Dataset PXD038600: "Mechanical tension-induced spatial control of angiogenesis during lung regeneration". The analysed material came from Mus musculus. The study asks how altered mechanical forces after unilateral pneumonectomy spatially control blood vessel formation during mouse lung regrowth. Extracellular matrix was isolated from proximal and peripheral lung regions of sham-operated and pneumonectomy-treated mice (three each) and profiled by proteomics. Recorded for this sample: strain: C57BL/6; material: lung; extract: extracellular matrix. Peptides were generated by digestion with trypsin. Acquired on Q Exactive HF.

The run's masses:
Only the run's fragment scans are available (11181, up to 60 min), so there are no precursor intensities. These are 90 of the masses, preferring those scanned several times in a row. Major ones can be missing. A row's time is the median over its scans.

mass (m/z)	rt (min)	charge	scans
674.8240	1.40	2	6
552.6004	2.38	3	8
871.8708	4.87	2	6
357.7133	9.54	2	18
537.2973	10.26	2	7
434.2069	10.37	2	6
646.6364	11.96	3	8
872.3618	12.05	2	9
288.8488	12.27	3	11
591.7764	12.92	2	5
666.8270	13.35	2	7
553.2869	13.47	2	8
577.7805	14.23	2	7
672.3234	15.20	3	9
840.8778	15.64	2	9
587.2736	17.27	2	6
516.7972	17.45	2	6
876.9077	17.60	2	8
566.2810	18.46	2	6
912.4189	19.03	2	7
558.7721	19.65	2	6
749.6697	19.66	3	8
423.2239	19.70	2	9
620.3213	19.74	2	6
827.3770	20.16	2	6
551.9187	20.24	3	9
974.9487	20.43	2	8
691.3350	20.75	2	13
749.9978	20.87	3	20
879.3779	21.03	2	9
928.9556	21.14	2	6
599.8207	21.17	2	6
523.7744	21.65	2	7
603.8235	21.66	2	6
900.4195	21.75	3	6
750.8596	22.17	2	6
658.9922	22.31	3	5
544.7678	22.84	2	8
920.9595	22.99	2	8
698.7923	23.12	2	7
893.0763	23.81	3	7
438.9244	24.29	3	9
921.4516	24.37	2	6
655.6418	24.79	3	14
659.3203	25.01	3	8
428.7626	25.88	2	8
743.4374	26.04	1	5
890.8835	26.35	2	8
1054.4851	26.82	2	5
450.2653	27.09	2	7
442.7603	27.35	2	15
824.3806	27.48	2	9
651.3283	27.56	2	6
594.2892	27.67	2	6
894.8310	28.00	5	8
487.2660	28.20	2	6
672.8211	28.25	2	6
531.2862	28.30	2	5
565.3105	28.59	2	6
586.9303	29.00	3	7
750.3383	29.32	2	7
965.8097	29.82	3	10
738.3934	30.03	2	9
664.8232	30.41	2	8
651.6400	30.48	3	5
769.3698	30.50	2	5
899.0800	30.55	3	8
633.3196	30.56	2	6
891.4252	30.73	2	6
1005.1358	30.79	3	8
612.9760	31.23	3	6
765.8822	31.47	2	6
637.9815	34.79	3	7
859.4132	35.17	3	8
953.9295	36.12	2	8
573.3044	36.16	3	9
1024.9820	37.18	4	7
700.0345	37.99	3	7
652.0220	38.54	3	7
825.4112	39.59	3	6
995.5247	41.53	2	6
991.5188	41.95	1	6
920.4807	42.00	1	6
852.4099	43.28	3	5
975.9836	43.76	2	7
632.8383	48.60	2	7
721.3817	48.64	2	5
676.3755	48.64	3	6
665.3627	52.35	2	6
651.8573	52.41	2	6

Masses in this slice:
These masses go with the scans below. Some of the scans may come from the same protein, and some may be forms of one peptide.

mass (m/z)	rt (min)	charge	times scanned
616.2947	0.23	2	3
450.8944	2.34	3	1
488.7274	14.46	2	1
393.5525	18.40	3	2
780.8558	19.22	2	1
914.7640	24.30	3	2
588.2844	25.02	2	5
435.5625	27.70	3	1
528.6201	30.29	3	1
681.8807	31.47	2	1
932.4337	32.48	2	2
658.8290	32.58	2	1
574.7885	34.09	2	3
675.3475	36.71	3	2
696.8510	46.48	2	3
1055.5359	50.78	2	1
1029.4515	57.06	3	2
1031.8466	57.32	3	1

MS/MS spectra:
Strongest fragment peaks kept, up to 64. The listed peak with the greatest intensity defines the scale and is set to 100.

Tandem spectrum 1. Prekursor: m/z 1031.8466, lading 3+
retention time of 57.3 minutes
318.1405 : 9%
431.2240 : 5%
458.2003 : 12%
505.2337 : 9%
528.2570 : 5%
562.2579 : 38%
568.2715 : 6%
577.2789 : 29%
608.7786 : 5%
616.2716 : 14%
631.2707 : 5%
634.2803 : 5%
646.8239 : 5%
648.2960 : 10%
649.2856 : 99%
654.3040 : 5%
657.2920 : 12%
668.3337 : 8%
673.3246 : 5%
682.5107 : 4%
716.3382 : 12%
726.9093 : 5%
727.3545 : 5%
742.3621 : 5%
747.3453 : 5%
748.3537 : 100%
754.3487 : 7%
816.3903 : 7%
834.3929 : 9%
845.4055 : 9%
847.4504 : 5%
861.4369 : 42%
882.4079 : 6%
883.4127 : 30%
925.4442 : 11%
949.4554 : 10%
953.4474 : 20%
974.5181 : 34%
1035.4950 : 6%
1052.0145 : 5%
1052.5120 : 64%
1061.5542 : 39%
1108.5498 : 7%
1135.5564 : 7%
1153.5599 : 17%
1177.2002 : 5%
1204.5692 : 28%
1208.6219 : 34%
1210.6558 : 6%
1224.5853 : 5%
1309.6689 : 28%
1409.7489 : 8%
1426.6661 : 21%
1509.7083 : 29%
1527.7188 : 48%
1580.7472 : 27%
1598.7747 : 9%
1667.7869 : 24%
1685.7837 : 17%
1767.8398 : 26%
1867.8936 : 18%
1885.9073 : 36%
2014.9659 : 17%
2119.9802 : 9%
Peak annotations:
748.3537	y7
649.2856	y6
1052.5120	b10
1527.7188	b14
861.4369	y8
1061.5542	y10
562.2579	y5
1885.9073	b18
974.5181	y9
1208.6219	y11
577.2789	b11++
1509.7083	b14-H2O
1309.6689	y12
1580.7472	b15-H2O
1767.8398	b17-NH3
1667.7869	b16-H2O
1426.6661	b13
953.4474	b9
1867.8936	b18-H2O
2014.9659	b19-H2O
1153.5599	b11
1685.7837	b16
657.2920	b12++
925.4442	a9
648.2960	b12-H2O++
834.3929	b16-H2O++
1598.7747	b15
2119.9802	b20
505.2337	y4
1135.5564	b11-H2O
754.3487	b7
1108.5498	b21-NH3++
1035.4950	b10-NH3
568.2715	b11-H2O++
882.4079	b8
431.2240	y8++
631.2707	y6-H2O
646.8239	y12-NH3++
Putative peptide: [-17.0265]-QALYGHTQAVTC[+57.0215]LTASVTFSLLVSGSQDR - confident, 99%
Source protein: WD repeat- and FYVE domain-containing protein 4 (Wdfy4, E9Q2M9)

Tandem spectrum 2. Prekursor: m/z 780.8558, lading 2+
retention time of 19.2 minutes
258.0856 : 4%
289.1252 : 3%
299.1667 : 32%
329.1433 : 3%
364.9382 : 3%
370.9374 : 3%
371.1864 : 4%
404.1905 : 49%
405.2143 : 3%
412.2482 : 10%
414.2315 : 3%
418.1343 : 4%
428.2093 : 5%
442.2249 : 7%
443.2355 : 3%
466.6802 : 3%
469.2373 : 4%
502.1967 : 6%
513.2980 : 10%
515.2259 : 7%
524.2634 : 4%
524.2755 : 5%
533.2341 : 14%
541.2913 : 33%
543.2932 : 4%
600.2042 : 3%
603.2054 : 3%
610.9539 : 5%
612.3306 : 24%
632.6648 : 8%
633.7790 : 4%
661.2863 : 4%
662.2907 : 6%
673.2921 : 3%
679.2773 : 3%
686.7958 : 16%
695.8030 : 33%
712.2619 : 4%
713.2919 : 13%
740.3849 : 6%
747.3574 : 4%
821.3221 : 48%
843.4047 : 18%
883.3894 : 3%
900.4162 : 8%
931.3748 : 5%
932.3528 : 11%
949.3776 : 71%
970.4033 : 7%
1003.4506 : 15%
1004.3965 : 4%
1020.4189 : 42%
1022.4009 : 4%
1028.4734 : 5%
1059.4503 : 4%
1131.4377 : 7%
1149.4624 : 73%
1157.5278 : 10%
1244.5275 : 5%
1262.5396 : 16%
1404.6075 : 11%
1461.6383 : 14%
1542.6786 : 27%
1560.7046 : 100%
Peak annotations:
1560.7046	precursor
1149.4624	y9
949.3776	y7
404.1905	y3
821.3221	y6
1020.4189	y8
541.2913	b5
695.8030	y11++
299.1667	b3
612.3306	b6
686.7958	y11-H2O++
1262.5396	y10
1461.6383	y12
533.2341	y4
932.3528	y7-NH3
1157.5278	b10
412.2482	b4
513.2980	a5
900.4162	b8
442.2249	int AQLE
515.2259	y4-H2O
1131.4377	y9-H2O
502.1967	y8-NH3++
740.3849	b7
524.2755	b5-NH3
1028.4734	b9
1244.5275	y10-H2O
931.3748	y7-H2O
371.1864	int QLE
661.2863	y5
418.1343	int C[+57.0215]QE
329.1433	int EAQ
883.3894	b8-NH3
466.6802	y7-NH3++
Putative peptide: VAQLEAQC[+57.0215]QEPC[+57.0215]K - confident, 99%
Source protein: Fibrinogen gamma chain (Fgg, Q8VCM7)

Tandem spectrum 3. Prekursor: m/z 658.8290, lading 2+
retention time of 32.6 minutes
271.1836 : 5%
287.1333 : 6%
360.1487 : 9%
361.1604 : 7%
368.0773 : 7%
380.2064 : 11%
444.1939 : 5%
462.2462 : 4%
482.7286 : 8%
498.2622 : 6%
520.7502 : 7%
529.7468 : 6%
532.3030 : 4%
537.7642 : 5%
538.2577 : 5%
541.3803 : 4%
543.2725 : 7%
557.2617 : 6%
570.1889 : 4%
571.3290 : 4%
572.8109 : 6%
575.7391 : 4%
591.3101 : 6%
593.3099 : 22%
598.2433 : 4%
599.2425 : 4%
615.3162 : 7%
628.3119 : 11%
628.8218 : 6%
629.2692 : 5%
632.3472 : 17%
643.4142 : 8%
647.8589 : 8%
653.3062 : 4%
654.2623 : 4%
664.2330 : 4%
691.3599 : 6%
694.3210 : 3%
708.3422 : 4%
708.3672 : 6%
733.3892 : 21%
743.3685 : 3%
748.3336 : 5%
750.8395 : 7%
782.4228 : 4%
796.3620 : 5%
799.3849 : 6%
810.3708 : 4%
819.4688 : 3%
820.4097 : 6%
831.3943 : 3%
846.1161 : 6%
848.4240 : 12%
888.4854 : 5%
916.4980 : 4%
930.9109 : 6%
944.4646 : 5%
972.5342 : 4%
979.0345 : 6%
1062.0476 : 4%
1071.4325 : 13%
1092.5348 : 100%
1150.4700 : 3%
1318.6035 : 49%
Peak annotations:
1092.5348	y9
733.3892	y6
632.3472	y5
848.4240	y7
615.3162	y5-NH3
537.7642	y9-H2O++
538.2577	y9-NH3++
831.3943	y7-NH3
Putative peptide: [-17.0265]-QIPFDTTNNRK - probable, 90%
Source protein: Integrin alpha-8 (Itga8, A2ARA8)

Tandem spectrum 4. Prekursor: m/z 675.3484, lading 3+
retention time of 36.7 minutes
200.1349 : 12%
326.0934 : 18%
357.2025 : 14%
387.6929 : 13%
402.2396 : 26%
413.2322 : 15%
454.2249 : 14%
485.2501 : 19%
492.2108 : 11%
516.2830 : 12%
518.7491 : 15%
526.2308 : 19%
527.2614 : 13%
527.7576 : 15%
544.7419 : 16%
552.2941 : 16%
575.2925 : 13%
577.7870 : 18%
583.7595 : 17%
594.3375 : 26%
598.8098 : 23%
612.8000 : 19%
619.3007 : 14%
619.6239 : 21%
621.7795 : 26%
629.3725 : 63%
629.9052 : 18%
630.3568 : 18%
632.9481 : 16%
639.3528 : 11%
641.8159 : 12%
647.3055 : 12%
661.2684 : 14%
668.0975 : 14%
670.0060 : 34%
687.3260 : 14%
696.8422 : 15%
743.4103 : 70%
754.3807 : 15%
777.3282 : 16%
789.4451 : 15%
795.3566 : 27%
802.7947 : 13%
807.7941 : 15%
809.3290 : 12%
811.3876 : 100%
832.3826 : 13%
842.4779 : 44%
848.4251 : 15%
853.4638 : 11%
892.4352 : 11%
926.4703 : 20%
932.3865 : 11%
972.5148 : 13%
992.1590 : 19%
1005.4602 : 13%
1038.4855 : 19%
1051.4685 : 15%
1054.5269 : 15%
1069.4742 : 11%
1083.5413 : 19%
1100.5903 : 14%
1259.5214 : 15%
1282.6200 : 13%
Peak annotations:
811.3876	b7
743.4103	y6
629.3725	y5
842.4779	y7
402.2396	y3
598.8098	y10-NH3++
1083.5413	y9-NH3
413.2322	y7-NH3++
518.7491	b9-NH3++
454.2249	b8-NH3++
527.2614	b9++
516.2830	y4
Putative peptide: IKNNDPELEEVNLNNIR - confident, 99%
Source protein: Tropomodulin-1 (Tmod1, P49813)

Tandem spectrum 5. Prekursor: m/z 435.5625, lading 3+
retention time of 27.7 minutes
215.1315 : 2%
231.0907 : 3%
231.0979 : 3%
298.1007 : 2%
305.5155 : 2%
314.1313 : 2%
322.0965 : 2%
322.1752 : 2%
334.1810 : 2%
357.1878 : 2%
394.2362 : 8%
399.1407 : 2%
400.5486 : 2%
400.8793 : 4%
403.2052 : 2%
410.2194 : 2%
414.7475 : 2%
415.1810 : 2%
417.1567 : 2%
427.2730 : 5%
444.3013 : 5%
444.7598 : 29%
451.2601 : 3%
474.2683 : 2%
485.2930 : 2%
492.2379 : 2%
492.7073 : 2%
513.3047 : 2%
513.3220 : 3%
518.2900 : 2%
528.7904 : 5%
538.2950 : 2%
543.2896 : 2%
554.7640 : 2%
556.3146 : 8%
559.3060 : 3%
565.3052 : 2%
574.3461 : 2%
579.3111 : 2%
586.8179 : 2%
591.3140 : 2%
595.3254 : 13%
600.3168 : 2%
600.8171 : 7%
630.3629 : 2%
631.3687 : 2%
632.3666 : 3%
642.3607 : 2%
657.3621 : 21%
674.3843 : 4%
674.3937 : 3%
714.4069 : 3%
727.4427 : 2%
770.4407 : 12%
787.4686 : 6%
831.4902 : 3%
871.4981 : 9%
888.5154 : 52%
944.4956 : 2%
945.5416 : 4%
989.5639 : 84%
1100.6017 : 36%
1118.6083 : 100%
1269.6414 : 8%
Peak annotations:
1118.6083	y9
989.5639	y8
888.5154	y7
1100.6017	y9-H2O
444.7598	y7++
657.3621	y5-NH3
595.3254	y10++
770.4407	y6-NH3
871.4981	y7-NH3
394.2362	y6++
556.3146	y4-NH3
787.4686	y6
427.2730	y3-NH3
444.3013	y3
674.3937	y5
586.8179	y10-NH3++
399.1407	b4-H2O
417.1567	b4
298.1007	b3-H2O
Putative peptide: DAETTLTELRR - confident, 99%
Source protein: Keratin, type I cytoskeletal 18 (Krt18, P05784) (or a close relative)

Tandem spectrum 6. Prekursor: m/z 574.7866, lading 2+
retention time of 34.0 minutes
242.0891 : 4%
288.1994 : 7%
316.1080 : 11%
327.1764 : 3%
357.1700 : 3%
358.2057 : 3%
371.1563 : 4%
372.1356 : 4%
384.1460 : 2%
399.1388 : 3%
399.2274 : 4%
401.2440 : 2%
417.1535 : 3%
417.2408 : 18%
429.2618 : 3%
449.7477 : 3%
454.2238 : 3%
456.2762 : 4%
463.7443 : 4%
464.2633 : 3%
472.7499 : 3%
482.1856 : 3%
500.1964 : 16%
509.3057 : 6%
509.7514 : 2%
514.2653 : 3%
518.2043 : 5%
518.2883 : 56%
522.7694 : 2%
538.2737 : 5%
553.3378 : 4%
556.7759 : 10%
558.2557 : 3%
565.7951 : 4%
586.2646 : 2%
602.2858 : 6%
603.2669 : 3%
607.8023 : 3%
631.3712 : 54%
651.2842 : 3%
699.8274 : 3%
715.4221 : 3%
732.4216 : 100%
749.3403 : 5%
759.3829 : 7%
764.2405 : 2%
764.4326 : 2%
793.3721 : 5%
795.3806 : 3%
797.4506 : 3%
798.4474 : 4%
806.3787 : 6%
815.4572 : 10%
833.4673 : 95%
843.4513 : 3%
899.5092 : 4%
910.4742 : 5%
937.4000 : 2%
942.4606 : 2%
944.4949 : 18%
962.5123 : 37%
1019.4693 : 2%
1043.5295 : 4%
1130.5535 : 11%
Relative to scan 5, the neutral mass is about 156.11 Da lighter. Recurring here: that scan's b4. Moved by the same mass: that scan's y3 to 288.1994 (y2 here), y5 to 518.2883 (y4 here), y6 to 631.3712 (y5 here), y7 to 732.4216 (y6 here), y8 to 833.4673 (y7 here).
Peak annotations:
732.4216	y6
833.4673	y7
518.2883	y4
631.3712	y5
962.5123	y8
944.4949	y8-H2O
417.2408	y3
500.1964	b5-H2O
316.1080	b3
815.4572	y7-H2O
288.1994	y2
518.2043	b5
399.2274	y3-H2O
417.1535	b4
358.2057	y6-NH3++
472.7499	y8-H2O++
Putative peptide: DAETTLTELR - confident, 99%
Source protein: Keratin, type I cytoskeletal 18 (Krt18, P05784) (or a close relative)

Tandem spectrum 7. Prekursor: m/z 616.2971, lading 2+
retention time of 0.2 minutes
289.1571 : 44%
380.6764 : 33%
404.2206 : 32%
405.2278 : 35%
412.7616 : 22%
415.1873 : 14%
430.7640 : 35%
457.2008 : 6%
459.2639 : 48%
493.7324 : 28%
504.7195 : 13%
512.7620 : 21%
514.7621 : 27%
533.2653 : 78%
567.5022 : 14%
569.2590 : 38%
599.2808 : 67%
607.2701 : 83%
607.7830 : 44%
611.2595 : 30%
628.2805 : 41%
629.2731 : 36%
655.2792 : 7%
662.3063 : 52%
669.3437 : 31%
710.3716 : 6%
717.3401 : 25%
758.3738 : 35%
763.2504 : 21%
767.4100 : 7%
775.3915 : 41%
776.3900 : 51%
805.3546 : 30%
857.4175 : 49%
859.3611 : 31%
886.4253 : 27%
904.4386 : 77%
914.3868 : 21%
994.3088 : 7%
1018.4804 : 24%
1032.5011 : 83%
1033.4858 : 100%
Peak annotations:
1032.5011	y8
533.2653	y4
904.4386	y7
662.3063	y5
607.7830	precursor-NH3++
775.3915	y6
758.3738	y6-NH3
404.2206	y3
886.4253	y7-H2O
457.2008	b4
Putative peptide: AQQELEEQTR - confident, 99%
Source protein: Moesin (Msn, P26041)

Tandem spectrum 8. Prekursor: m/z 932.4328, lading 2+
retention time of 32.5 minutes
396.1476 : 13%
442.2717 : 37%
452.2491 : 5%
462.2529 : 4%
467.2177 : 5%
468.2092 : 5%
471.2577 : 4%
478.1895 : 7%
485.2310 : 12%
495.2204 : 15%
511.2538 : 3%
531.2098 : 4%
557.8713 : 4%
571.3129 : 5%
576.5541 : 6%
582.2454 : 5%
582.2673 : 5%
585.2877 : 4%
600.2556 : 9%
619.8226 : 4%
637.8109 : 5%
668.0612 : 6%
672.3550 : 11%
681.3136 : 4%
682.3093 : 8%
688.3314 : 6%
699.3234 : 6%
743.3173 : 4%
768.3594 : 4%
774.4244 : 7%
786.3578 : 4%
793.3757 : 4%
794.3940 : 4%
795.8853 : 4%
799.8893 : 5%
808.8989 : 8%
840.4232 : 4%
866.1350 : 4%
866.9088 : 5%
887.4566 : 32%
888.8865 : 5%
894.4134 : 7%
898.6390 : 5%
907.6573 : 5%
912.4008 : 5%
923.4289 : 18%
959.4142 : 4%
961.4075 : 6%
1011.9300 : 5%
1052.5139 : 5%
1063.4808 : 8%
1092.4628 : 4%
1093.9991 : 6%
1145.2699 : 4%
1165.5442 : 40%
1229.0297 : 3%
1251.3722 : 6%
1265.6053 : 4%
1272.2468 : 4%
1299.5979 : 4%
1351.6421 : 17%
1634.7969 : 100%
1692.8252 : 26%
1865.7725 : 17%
Peak annotations:
1634.7969	y15
1165.5442	y10
442.2717	y4
887.4566	y8
923.4289	precursor-H2O++
1351.6421	y12
495.2204	b5-H2O
396.1476	b4-H2O
672.3550	y6
600.2556	b6
682.3093	b7-NH3
808.8989	y15-H2O++
699.3234	b7
866.9088	y16-NH3++
582.2454	b6-H2O
571.3129	y5
959.4142	b9-H2O
681.3136	b7-H2O
Putative peptide: NDPSVSVDYNTTEPAVR - confident, 99%
Source protein: Tensin-2 (Tns2, Q8CGB6)

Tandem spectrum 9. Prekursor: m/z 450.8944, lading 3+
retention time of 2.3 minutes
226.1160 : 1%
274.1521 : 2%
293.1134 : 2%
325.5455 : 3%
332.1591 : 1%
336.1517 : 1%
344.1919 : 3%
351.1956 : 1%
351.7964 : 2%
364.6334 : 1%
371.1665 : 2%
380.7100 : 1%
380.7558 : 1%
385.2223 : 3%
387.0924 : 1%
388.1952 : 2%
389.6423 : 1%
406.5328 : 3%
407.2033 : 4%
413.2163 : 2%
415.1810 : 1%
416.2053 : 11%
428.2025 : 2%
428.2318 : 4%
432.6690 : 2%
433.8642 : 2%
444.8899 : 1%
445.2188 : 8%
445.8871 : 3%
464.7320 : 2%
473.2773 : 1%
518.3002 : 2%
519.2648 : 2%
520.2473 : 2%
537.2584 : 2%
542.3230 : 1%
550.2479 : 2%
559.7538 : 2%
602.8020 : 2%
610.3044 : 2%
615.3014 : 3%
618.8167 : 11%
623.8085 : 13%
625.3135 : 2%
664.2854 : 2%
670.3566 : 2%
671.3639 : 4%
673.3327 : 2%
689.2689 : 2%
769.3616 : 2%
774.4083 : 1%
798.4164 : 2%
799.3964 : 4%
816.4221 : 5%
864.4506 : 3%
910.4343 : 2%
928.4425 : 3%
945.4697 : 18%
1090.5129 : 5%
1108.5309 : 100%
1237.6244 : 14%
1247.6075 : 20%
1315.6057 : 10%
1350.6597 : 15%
Peak annotations:
1108.5309	y8
945.4697	y7
1350.6597	precursor
618.8167	y9++
445.2188	precursor-NH3+++
816.4221	y6
1090.5129	y8-H2O
428.2318	y3-NH3
799.3964	y6-NH3
928.4425	y7-NH3
344.1919	y5++
670.3566	y5-NH3
388.1952	b3-H2O
464.7320	y7-NH3++
664.2854	b5
550.2479	int KYEE
610.3044	y9-NH3++
798.4164	y6-H2O
444.8899	precursor-H2O+++
226.1160	b2-NH3
Putative peptide: NKYEEEINRR - confident, 99%
Source protein: Keratin, type II cytoskeletal 7 (Krt7, Q9DCV7) (or a close relative)

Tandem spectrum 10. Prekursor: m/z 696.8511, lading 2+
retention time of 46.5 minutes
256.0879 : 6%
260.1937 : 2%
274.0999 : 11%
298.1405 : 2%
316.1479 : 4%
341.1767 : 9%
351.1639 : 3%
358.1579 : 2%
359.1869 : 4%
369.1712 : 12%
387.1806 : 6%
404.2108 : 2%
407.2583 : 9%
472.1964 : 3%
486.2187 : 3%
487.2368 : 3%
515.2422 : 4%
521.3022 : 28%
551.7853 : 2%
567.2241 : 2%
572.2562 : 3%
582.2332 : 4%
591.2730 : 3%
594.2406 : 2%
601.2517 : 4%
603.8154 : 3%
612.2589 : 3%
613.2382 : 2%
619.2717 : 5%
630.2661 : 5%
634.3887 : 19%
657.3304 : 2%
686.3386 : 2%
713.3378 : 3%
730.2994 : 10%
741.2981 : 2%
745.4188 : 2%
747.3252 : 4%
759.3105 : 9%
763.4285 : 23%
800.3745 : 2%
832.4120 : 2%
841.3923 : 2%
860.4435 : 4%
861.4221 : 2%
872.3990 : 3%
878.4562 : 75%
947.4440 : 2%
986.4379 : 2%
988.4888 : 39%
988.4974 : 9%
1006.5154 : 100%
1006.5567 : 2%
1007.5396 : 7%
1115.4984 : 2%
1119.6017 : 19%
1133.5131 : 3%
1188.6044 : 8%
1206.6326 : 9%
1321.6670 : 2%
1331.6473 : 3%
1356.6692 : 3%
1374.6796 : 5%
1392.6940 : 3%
Peak annotations:
1006.5154	y8
878.4562	y7
521.3022	y4
763.4285	y6
1119.6017	y9
634.3887	y5
369.1712	b4-H2O
274.0999	b3
988.4974	y8-H2O
1206.6326	y10
407.2583	y3
759.3105	b7
1188.6044	y10-H2O
256.0879	b3-H2O
387.1806	b4
630.2661	b6
515.2422	b5
316.1479	int DSL
860.4435	y7-H2O
1392.6940	precursor
1133.5131	b10
486.2187	int LQDE
872.3990	b8
612.2589	b6-H2O
603.8154	y10++
551.7853	y9-NH3++
358.1579	int DEI
741.2981	b7-H2O
861.4221	y7-NH3
1321.6670	y11
260.1937	y2
745.4188	y6-H2O
986.4379	b9
613.2382	b6-NH3
298.1405	int DSL-H2O
1115.4984	b10-H2O
Putative peptide: ADSLQDEINFLK - confident, 99%
Source protein: Keratin, type II cytoskeletal 7 (Krt7, Q9DCV7) (or a close relative)

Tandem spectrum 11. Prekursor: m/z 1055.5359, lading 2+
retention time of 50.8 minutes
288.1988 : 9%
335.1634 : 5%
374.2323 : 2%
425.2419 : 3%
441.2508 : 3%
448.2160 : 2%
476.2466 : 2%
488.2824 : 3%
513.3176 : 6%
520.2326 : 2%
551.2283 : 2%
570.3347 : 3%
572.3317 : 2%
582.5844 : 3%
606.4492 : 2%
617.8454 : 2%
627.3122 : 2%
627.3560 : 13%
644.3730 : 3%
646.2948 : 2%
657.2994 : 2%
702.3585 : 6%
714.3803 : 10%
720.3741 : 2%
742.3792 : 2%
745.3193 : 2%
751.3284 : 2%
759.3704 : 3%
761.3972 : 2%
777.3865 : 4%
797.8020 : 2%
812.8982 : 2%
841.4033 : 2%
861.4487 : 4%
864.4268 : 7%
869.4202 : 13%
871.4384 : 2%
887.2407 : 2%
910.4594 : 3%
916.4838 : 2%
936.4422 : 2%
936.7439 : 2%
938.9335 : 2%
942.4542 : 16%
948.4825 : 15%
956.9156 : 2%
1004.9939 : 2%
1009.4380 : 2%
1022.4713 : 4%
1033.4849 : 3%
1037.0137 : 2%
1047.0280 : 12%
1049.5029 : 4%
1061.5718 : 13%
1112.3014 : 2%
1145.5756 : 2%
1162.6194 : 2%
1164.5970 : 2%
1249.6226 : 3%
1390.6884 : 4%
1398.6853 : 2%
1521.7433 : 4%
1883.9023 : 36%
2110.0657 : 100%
Peak annotations:
2110.0657	precursor
1883.9023	y20
942.4542	y20++
948.4825	y10
1061.5718	y11
627.3560	y7
1047.0280	precursor-NH3++
714.3803	y8
288.1988	y2
864.4268	b9
513.3176	y5
702.3585	b7-H2O
1049.5029	b11
861.4487	y9
1521.7433	y16
777.3865	b8
1390.6884	y15
1249.6226	b13
488.2824	b5
570.3347	y6
720.3741	b7
1145.5756	b12-NH3
Putative peptide: LIFGGTMGSNALSFSGGPGALR - confident, 99%
Source protein: Keratin, type II cytoskeletal 7 (Krt7, Q9DCV7) (or a close relative)

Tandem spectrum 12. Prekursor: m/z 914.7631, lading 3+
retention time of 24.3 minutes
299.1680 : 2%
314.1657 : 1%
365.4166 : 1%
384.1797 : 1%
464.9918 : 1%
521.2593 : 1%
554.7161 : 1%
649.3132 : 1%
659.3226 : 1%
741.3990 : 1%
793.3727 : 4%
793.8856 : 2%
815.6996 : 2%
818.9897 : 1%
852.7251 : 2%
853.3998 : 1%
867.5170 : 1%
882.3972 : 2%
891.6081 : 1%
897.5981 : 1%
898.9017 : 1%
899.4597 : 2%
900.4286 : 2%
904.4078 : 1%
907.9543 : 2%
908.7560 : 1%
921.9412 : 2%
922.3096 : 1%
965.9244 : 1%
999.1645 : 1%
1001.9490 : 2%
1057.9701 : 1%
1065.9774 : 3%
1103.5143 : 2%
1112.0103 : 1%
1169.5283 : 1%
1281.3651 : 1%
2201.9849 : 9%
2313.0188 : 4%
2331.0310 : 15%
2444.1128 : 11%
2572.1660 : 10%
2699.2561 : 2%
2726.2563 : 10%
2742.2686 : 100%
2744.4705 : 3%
Relative to scan 2, the neutral mass is about 1181.57 Da heavier. Recurring here: that scan's b3 and b8. Shifted by that mass: that scan's y8 to 2201.9849 (y19 here), y9 to 2331.0310 (y20 here), y10 to 2444.1128 (y21 here).
Peak annotations:
2742.2686	precursor
2331.0310	y20
2444.1128	y21
2572.1660	y22
2201.9849	y19
2313.0188	y20-H2O
793.3727	y14++
1065.9774	y18++
899.4597	y8
1001.9490	y17++
299.1680	b3
900.4286	b8
882.3972	b8-H2O
921.9412	y16++
521.2593	y5
908.7560	precursor-H2O+++
Putative peptide: VAQLEAQC[+57.0215]QEPC[+57.0215]KDSVQIHDTTGK - probable, 90%
Source protein: Fibrinogen gamma chain (Fgg, Q8VCM7)

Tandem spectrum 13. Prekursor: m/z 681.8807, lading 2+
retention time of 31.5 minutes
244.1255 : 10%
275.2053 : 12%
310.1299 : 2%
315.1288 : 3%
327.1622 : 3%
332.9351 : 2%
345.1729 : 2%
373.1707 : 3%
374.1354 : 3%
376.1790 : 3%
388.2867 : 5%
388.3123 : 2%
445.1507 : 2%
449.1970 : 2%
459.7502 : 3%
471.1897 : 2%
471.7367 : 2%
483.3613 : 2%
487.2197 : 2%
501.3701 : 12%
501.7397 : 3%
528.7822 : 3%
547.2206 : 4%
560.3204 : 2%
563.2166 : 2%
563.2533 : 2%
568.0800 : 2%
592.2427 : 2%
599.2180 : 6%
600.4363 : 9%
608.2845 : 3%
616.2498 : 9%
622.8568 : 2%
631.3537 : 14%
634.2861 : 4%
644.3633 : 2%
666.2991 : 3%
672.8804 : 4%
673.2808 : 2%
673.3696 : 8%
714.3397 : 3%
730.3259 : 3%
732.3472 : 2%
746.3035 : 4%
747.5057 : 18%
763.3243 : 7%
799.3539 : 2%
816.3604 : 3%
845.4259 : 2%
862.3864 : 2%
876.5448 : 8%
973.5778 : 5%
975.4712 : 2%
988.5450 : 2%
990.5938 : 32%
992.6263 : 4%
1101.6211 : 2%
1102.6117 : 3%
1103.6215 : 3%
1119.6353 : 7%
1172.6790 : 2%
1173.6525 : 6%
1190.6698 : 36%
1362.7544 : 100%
Peak annotations:
1362.7544	precursor
1190.6698	y10
990.5938	y8
747.5057	y6
631.3537	y11++
275.2053	y2
501.3701	y4
244.1255	b3
616.2498	b6
600.4363	y5
876.5448	y7
673.3696	precursor-NH3++
763.3243	b7
1119.6353	y9
1173.6525	y10-NH3
599.2180	b6-NH3
388.2867	y3
973.5778	y8-NH3
672.8804	precursor-H2O++
746.3035	b7-NH3
315.1288	int AEN
1103.6215	y9-NH3 isotope
373.1707	b4
1102.6117	y9-NH3
483.3613	y4-H2O
1101.6211	y9-H2O
975.4712	b9
345.1729	a4
487.2197	b5
862.3864	b8
1172.6790	y10-H2O
560.3204	y9++
Putative peptide: TAAENEFVLLKK - confident, 99%
Source protein: Keratin, type II cytoskeletal 7 (Krt7, Q9DCV7) (or a close relative)

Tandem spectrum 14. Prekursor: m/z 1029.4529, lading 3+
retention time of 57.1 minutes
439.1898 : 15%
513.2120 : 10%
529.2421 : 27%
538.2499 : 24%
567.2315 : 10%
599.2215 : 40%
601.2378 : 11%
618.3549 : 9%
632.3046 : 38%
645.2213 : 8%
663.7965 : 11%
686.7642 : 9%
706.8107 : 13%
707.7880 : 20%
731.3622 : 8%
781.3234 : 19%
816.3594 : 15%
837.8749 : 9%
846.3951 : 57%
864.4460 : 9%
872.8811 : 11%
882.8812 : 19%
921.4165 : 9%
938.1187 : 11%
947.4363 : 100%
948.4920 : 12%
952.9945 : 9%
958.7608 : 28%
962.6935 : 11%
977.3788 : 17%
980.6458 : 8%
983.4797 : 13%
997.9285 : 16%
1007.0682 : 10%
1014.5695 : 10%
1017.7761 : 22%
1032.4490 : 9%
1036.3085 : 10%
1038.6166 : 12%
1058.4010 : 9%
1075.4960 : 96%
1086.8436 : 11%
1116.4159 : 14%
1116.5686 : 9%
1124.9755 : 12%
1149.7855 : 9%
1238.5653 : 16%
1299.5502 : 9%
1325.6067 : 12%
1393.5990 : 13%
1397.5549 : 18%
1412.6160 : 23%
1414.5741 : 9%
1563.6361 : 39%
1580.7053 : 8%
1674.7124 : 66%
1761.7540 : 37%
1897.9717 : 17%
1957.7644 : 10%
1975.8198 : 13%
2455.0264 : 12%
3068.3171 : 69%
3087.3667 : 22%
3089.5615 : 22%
Peak annotations:
947.4363	y8
1075.4960	y9
1674.7124	b15
846.3951	y7
599.2215	b5
632.3046	y5
1761.7540	b16
529.2421	y9-H2O++
538.2499	y9++
1412.6160	y12
1238.5653	y10
439.1898	b4
706.8107	y12++
2455.0264	b22
1325.6067	y11
1058.4010	b9
1414.5741	b13
1299.5502	b12
921.4165	y16-NH3++
731.3622	y6
Putative peptide: FGSFC[+57.0215]PTTC[+57.0215]GIADFLSSYQTDVDNDLR - confident, 99%
Source protein: Fibrinogen gamma chain (Fgg, Q8VCM7)

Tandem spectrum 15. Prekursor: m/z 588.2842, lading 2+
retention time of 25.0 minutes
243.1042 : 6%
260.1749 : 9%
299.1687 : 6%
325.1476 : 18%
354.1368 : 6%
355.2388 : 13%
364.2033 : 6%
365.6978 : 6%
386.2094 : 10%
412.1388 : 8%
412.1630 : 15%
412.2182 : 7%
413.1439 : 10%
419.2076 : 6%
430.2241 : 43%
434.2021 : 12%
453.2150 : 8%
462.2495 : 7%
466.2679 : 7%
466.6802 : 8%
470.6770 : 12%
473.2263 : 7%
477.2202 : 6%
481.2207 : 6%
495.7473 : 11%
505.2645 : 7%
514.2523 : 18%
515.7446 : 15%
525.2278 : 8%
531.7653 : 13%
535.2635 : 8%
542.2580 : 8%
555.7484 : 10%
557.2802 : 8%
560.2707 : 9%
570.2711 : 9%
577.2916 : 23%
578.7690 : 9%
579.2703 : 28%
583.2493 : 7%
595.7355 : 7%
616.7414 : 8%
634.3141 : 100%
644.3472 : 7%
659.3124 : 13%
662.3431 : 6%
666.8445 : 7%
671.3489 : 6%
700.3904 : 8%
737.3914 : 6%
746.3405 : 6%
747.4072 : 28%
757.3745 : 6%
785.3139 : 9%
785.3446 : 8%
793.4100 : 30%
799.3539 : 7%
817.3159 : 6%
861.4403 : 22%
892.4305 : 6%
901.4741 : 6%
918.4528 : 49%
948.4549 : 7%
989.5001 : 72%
Peak annotations:
634.3141	y5
579.2703	precursor-H2O++
542.2580	b5
525.2278	b5-NH3
948.4549	y8
505.2645	y4
299.1687	b3
Putative peptide: LNAENEKDSR - possible, 50%
Source protein: Autophagy-related protein 16-1 (Atg16l1, Q8C0J2), if the peptide is right

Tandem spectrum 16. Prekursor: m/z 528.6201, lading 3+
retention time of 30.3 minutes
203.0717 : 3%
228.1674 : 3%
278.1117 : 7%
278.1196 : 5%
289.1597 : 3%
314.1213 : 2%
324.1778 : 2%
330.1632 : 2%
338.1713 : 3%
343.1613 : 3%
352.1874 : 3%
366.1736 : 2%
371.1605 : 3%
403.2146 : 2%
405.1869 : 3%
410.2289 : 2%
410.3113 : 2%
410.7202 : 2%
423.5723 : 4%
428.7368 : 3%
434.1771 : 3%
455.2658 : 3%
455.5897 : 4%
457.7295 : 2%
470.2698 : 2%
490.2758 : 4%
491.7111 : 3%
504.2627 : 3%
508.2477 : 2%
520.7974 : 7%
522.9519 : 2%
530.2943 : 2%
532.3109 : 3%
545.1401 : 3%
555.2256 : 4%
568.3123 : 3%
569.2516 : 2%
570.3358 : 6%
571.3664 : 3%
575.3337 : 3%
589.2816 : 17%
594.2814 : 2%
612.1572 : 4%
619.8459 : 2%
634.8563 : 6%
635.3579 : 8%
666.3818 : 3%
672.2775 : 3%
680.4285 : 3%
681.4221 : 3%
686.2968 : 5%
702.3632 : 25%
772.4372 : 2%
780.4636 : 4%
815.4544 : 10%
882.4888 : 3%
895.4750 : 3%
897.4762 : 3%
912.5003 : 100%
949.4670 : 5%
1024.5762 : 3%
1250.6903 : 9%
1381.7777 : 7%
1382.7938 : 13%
Peak annotations:
912.5003	y7
702.3632	y5
589.2816	y4
815.4544	y6
1250.6903	y10-H2O
635.3579	y10++ isotope
520.7974	y8++
1381.7777	y11
570.3358	y9++
634.8563	y10++
490.2758	y12+++
423.5723	y10+++
228.1674	int VK
895.4750	y7-NH3
882.4888	b8
330.1632	int SLE
Putative peptide: DSLEVKPILNHYR - confident, 99%
Source protein: Integrin alpha-8 (Itga8, A2ARA8)

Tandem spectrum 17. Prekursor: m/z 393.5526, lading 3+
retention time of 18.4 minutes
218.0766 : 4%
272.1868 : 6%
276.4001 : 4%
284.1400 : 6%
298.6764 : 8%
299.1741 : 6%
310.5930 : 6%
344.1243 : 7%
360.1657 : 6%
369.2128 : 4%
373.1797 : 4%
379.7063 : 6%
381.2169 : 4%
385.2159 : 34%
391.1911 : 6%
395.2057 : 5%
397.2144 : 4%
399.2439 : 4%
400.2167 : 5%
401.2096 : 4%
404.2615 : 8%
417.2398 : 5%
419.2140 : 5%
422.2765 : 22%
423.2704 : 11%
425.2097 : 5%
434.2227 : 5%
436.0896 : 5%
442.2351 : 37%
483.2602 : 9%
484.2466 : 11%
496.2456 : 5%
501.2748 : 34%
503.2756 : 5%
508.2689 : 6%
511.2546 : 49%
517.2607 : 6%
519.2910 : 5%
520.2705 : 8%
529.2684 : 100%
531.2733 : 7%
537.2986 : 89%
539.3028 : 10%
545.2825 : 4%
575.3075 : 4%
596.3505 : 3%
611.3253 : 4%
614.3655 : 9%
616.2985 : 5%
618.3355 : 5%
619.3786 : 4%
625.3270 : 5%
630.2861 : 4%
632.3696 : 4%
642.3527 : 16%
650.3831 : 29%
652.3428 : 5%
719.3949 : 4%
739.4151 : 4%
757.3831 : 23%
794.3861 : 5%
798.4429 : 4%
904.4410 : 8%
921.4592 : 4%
Peak annotations:
529.2684	b5
537.2986	y4
511.2546	b5-H2O
442.2351	b4
501.2748	a5
385.2159	b3
650.3831	y5
757.3831	b7
422.2765	y3
642.3527	b6
520.2705	y4-NH3
404.2615	y3-H2O
904.4410	b8
508.2689	b9-NH3++
425.2097	b4-NH3
519.2910	y4-H2O
625.3270	b6-NH3
369.2128	y6++
632.3696	y5-H2O
719.3949	y6-H2O
Putative peptide: RIDGSLDFKK - confident, 99%
Source protein: Fibrinogen gamma chain (Fgg, Q8VCM7)

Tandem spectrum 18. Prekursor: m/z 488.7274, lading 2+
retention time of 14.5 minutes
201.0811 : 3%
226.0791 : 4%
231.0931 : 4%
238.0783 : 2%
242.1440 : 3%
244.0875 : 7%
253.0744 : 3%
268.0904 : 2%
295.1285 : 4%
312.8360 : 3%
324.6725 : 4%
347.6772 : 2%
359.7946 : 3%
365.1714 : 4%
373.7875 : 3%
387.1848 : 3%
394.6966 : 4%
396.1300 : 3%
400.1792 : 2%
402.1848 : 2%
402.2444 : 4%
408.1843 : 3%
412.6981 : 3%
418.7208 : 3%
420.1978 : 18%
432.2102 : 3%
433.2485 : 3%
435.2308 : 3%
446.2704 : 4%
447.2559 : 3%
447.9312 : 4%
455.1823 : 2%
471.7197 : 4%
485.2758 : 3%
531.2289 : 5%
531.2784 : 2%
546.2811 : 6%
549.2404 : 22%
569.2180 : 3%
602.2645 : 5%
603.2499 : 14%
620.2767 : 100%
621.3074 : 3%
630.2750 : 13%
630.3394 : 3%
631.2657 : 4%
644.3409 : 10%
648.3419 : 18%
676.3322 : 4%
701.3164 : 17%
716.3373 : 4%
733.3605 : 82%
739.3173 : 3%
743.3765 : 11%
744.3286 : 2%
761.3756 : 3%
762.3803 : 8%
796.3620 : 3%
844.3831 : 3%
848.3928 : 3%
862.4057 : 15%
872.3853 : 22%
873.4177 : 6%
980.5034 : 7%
Peak annotations:
620.2767	y5
733.3605	y6
549.2404	y4
420.1978	y3
862.4057	y7
603.2499	y5-NH3
244.0875	b2
531.2289	y4-H2O
602.2645	y5-H2O
716.3373	y6-NH3
226.0791	b2-H2O
844.3831	y7-H2O
Putative peptide: NEIAEMNR - confident, 99%
Source protein: Keratin, type II cytoskeletal 7 (Krt7, Q9DCV7) (or a close relative)

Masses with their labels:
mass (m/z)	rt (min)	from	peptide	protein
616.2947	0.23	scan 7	AQQELEEQTR	Msn
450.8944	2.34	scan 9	NKYEEEINRR	Krt7 (or a close relative)
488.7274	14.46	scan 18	NEIAEMNR	Krt7 (or a close relative)
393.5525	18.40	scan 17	RIDGSLDFKK	Fgg
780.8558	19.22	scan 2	VAQLEAQC[+57.0215]QEPC[+57.0215]K	Fgg
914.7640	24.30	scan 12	VAQLEAQC[+57.0215]QEPC[+57.0215]KDSVQIHDTTGK	Fgg
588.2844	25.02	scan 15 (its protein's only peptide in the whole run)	LNAENEKDSR (only a guess)	Atg16l1, if the peptide is right (rests on one peptide)
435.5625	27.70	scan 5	DAETTLTELRR	Krt18 (or a close relative)
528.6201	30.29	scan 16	DSLEVKPILNHYR	Itga8
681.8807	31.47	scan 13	TAAENEFVLLKK	Krt7 (or a close relative)
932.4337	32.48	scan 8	NDPSVSVDYNTTEPAVR	Tns2
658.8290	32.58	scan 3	[-17.0265]-QIPFDTTNNRK	Itga8
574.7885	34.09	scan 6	DAETTLTELR	Krt18 (or a close relative)
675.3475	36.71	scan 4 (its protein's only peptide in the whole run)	IKNNDPELEEVNLNNIR	Tmod1 (rests on one peptide)
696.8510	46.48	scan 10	ADSLQDEINFLK	Krt7 (or a close relative)
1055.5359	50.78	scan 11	LIFGGTMGSNALSFSGGPGALR	Krt7 (or a close relative)
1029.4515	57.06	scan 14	FGSFC[+57.0215]PTTC[+57.0215]GIADFLSSYQTDVDNDLR	Fgg
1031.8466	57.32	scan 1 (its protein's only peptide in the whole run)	[-17.0265]-QALYGHTQAVTC[+57.0215]LTASVTFSLLVSGSQDR	Wdfy4 (rests on one peptide)

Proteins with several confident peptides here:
- Scans 2, 12, 14 and 17: 4 peptides of Fibrinogen gamma chain (Fgg, Q8VCM7). These scans cover residues 40-66, 153-176 and 222-231 of its 436 residues.
- Scans 3 and 16: 2 peptides of Integrin alpha-8 (Itga8, A2ARA8). These scans cover residues 107-117 and 614-626 of its 1062 residues.
- Scans 5 and 6: 2 peptides of Keratin, type I cytoskeletal 18 (Krt18, P05784). These scans cover residues 284-294 of its 423 residues.
- Scans 9, 10, 11, 13 and 18: 5 peptides of Keratin, type II cytoskeletal 7 (Krt7, Q9DCV7). These scans cover residues 172-193, 209-220, 300-307 and 420-441 of its 457 residues. 1 of the peptides could also come from a close relative.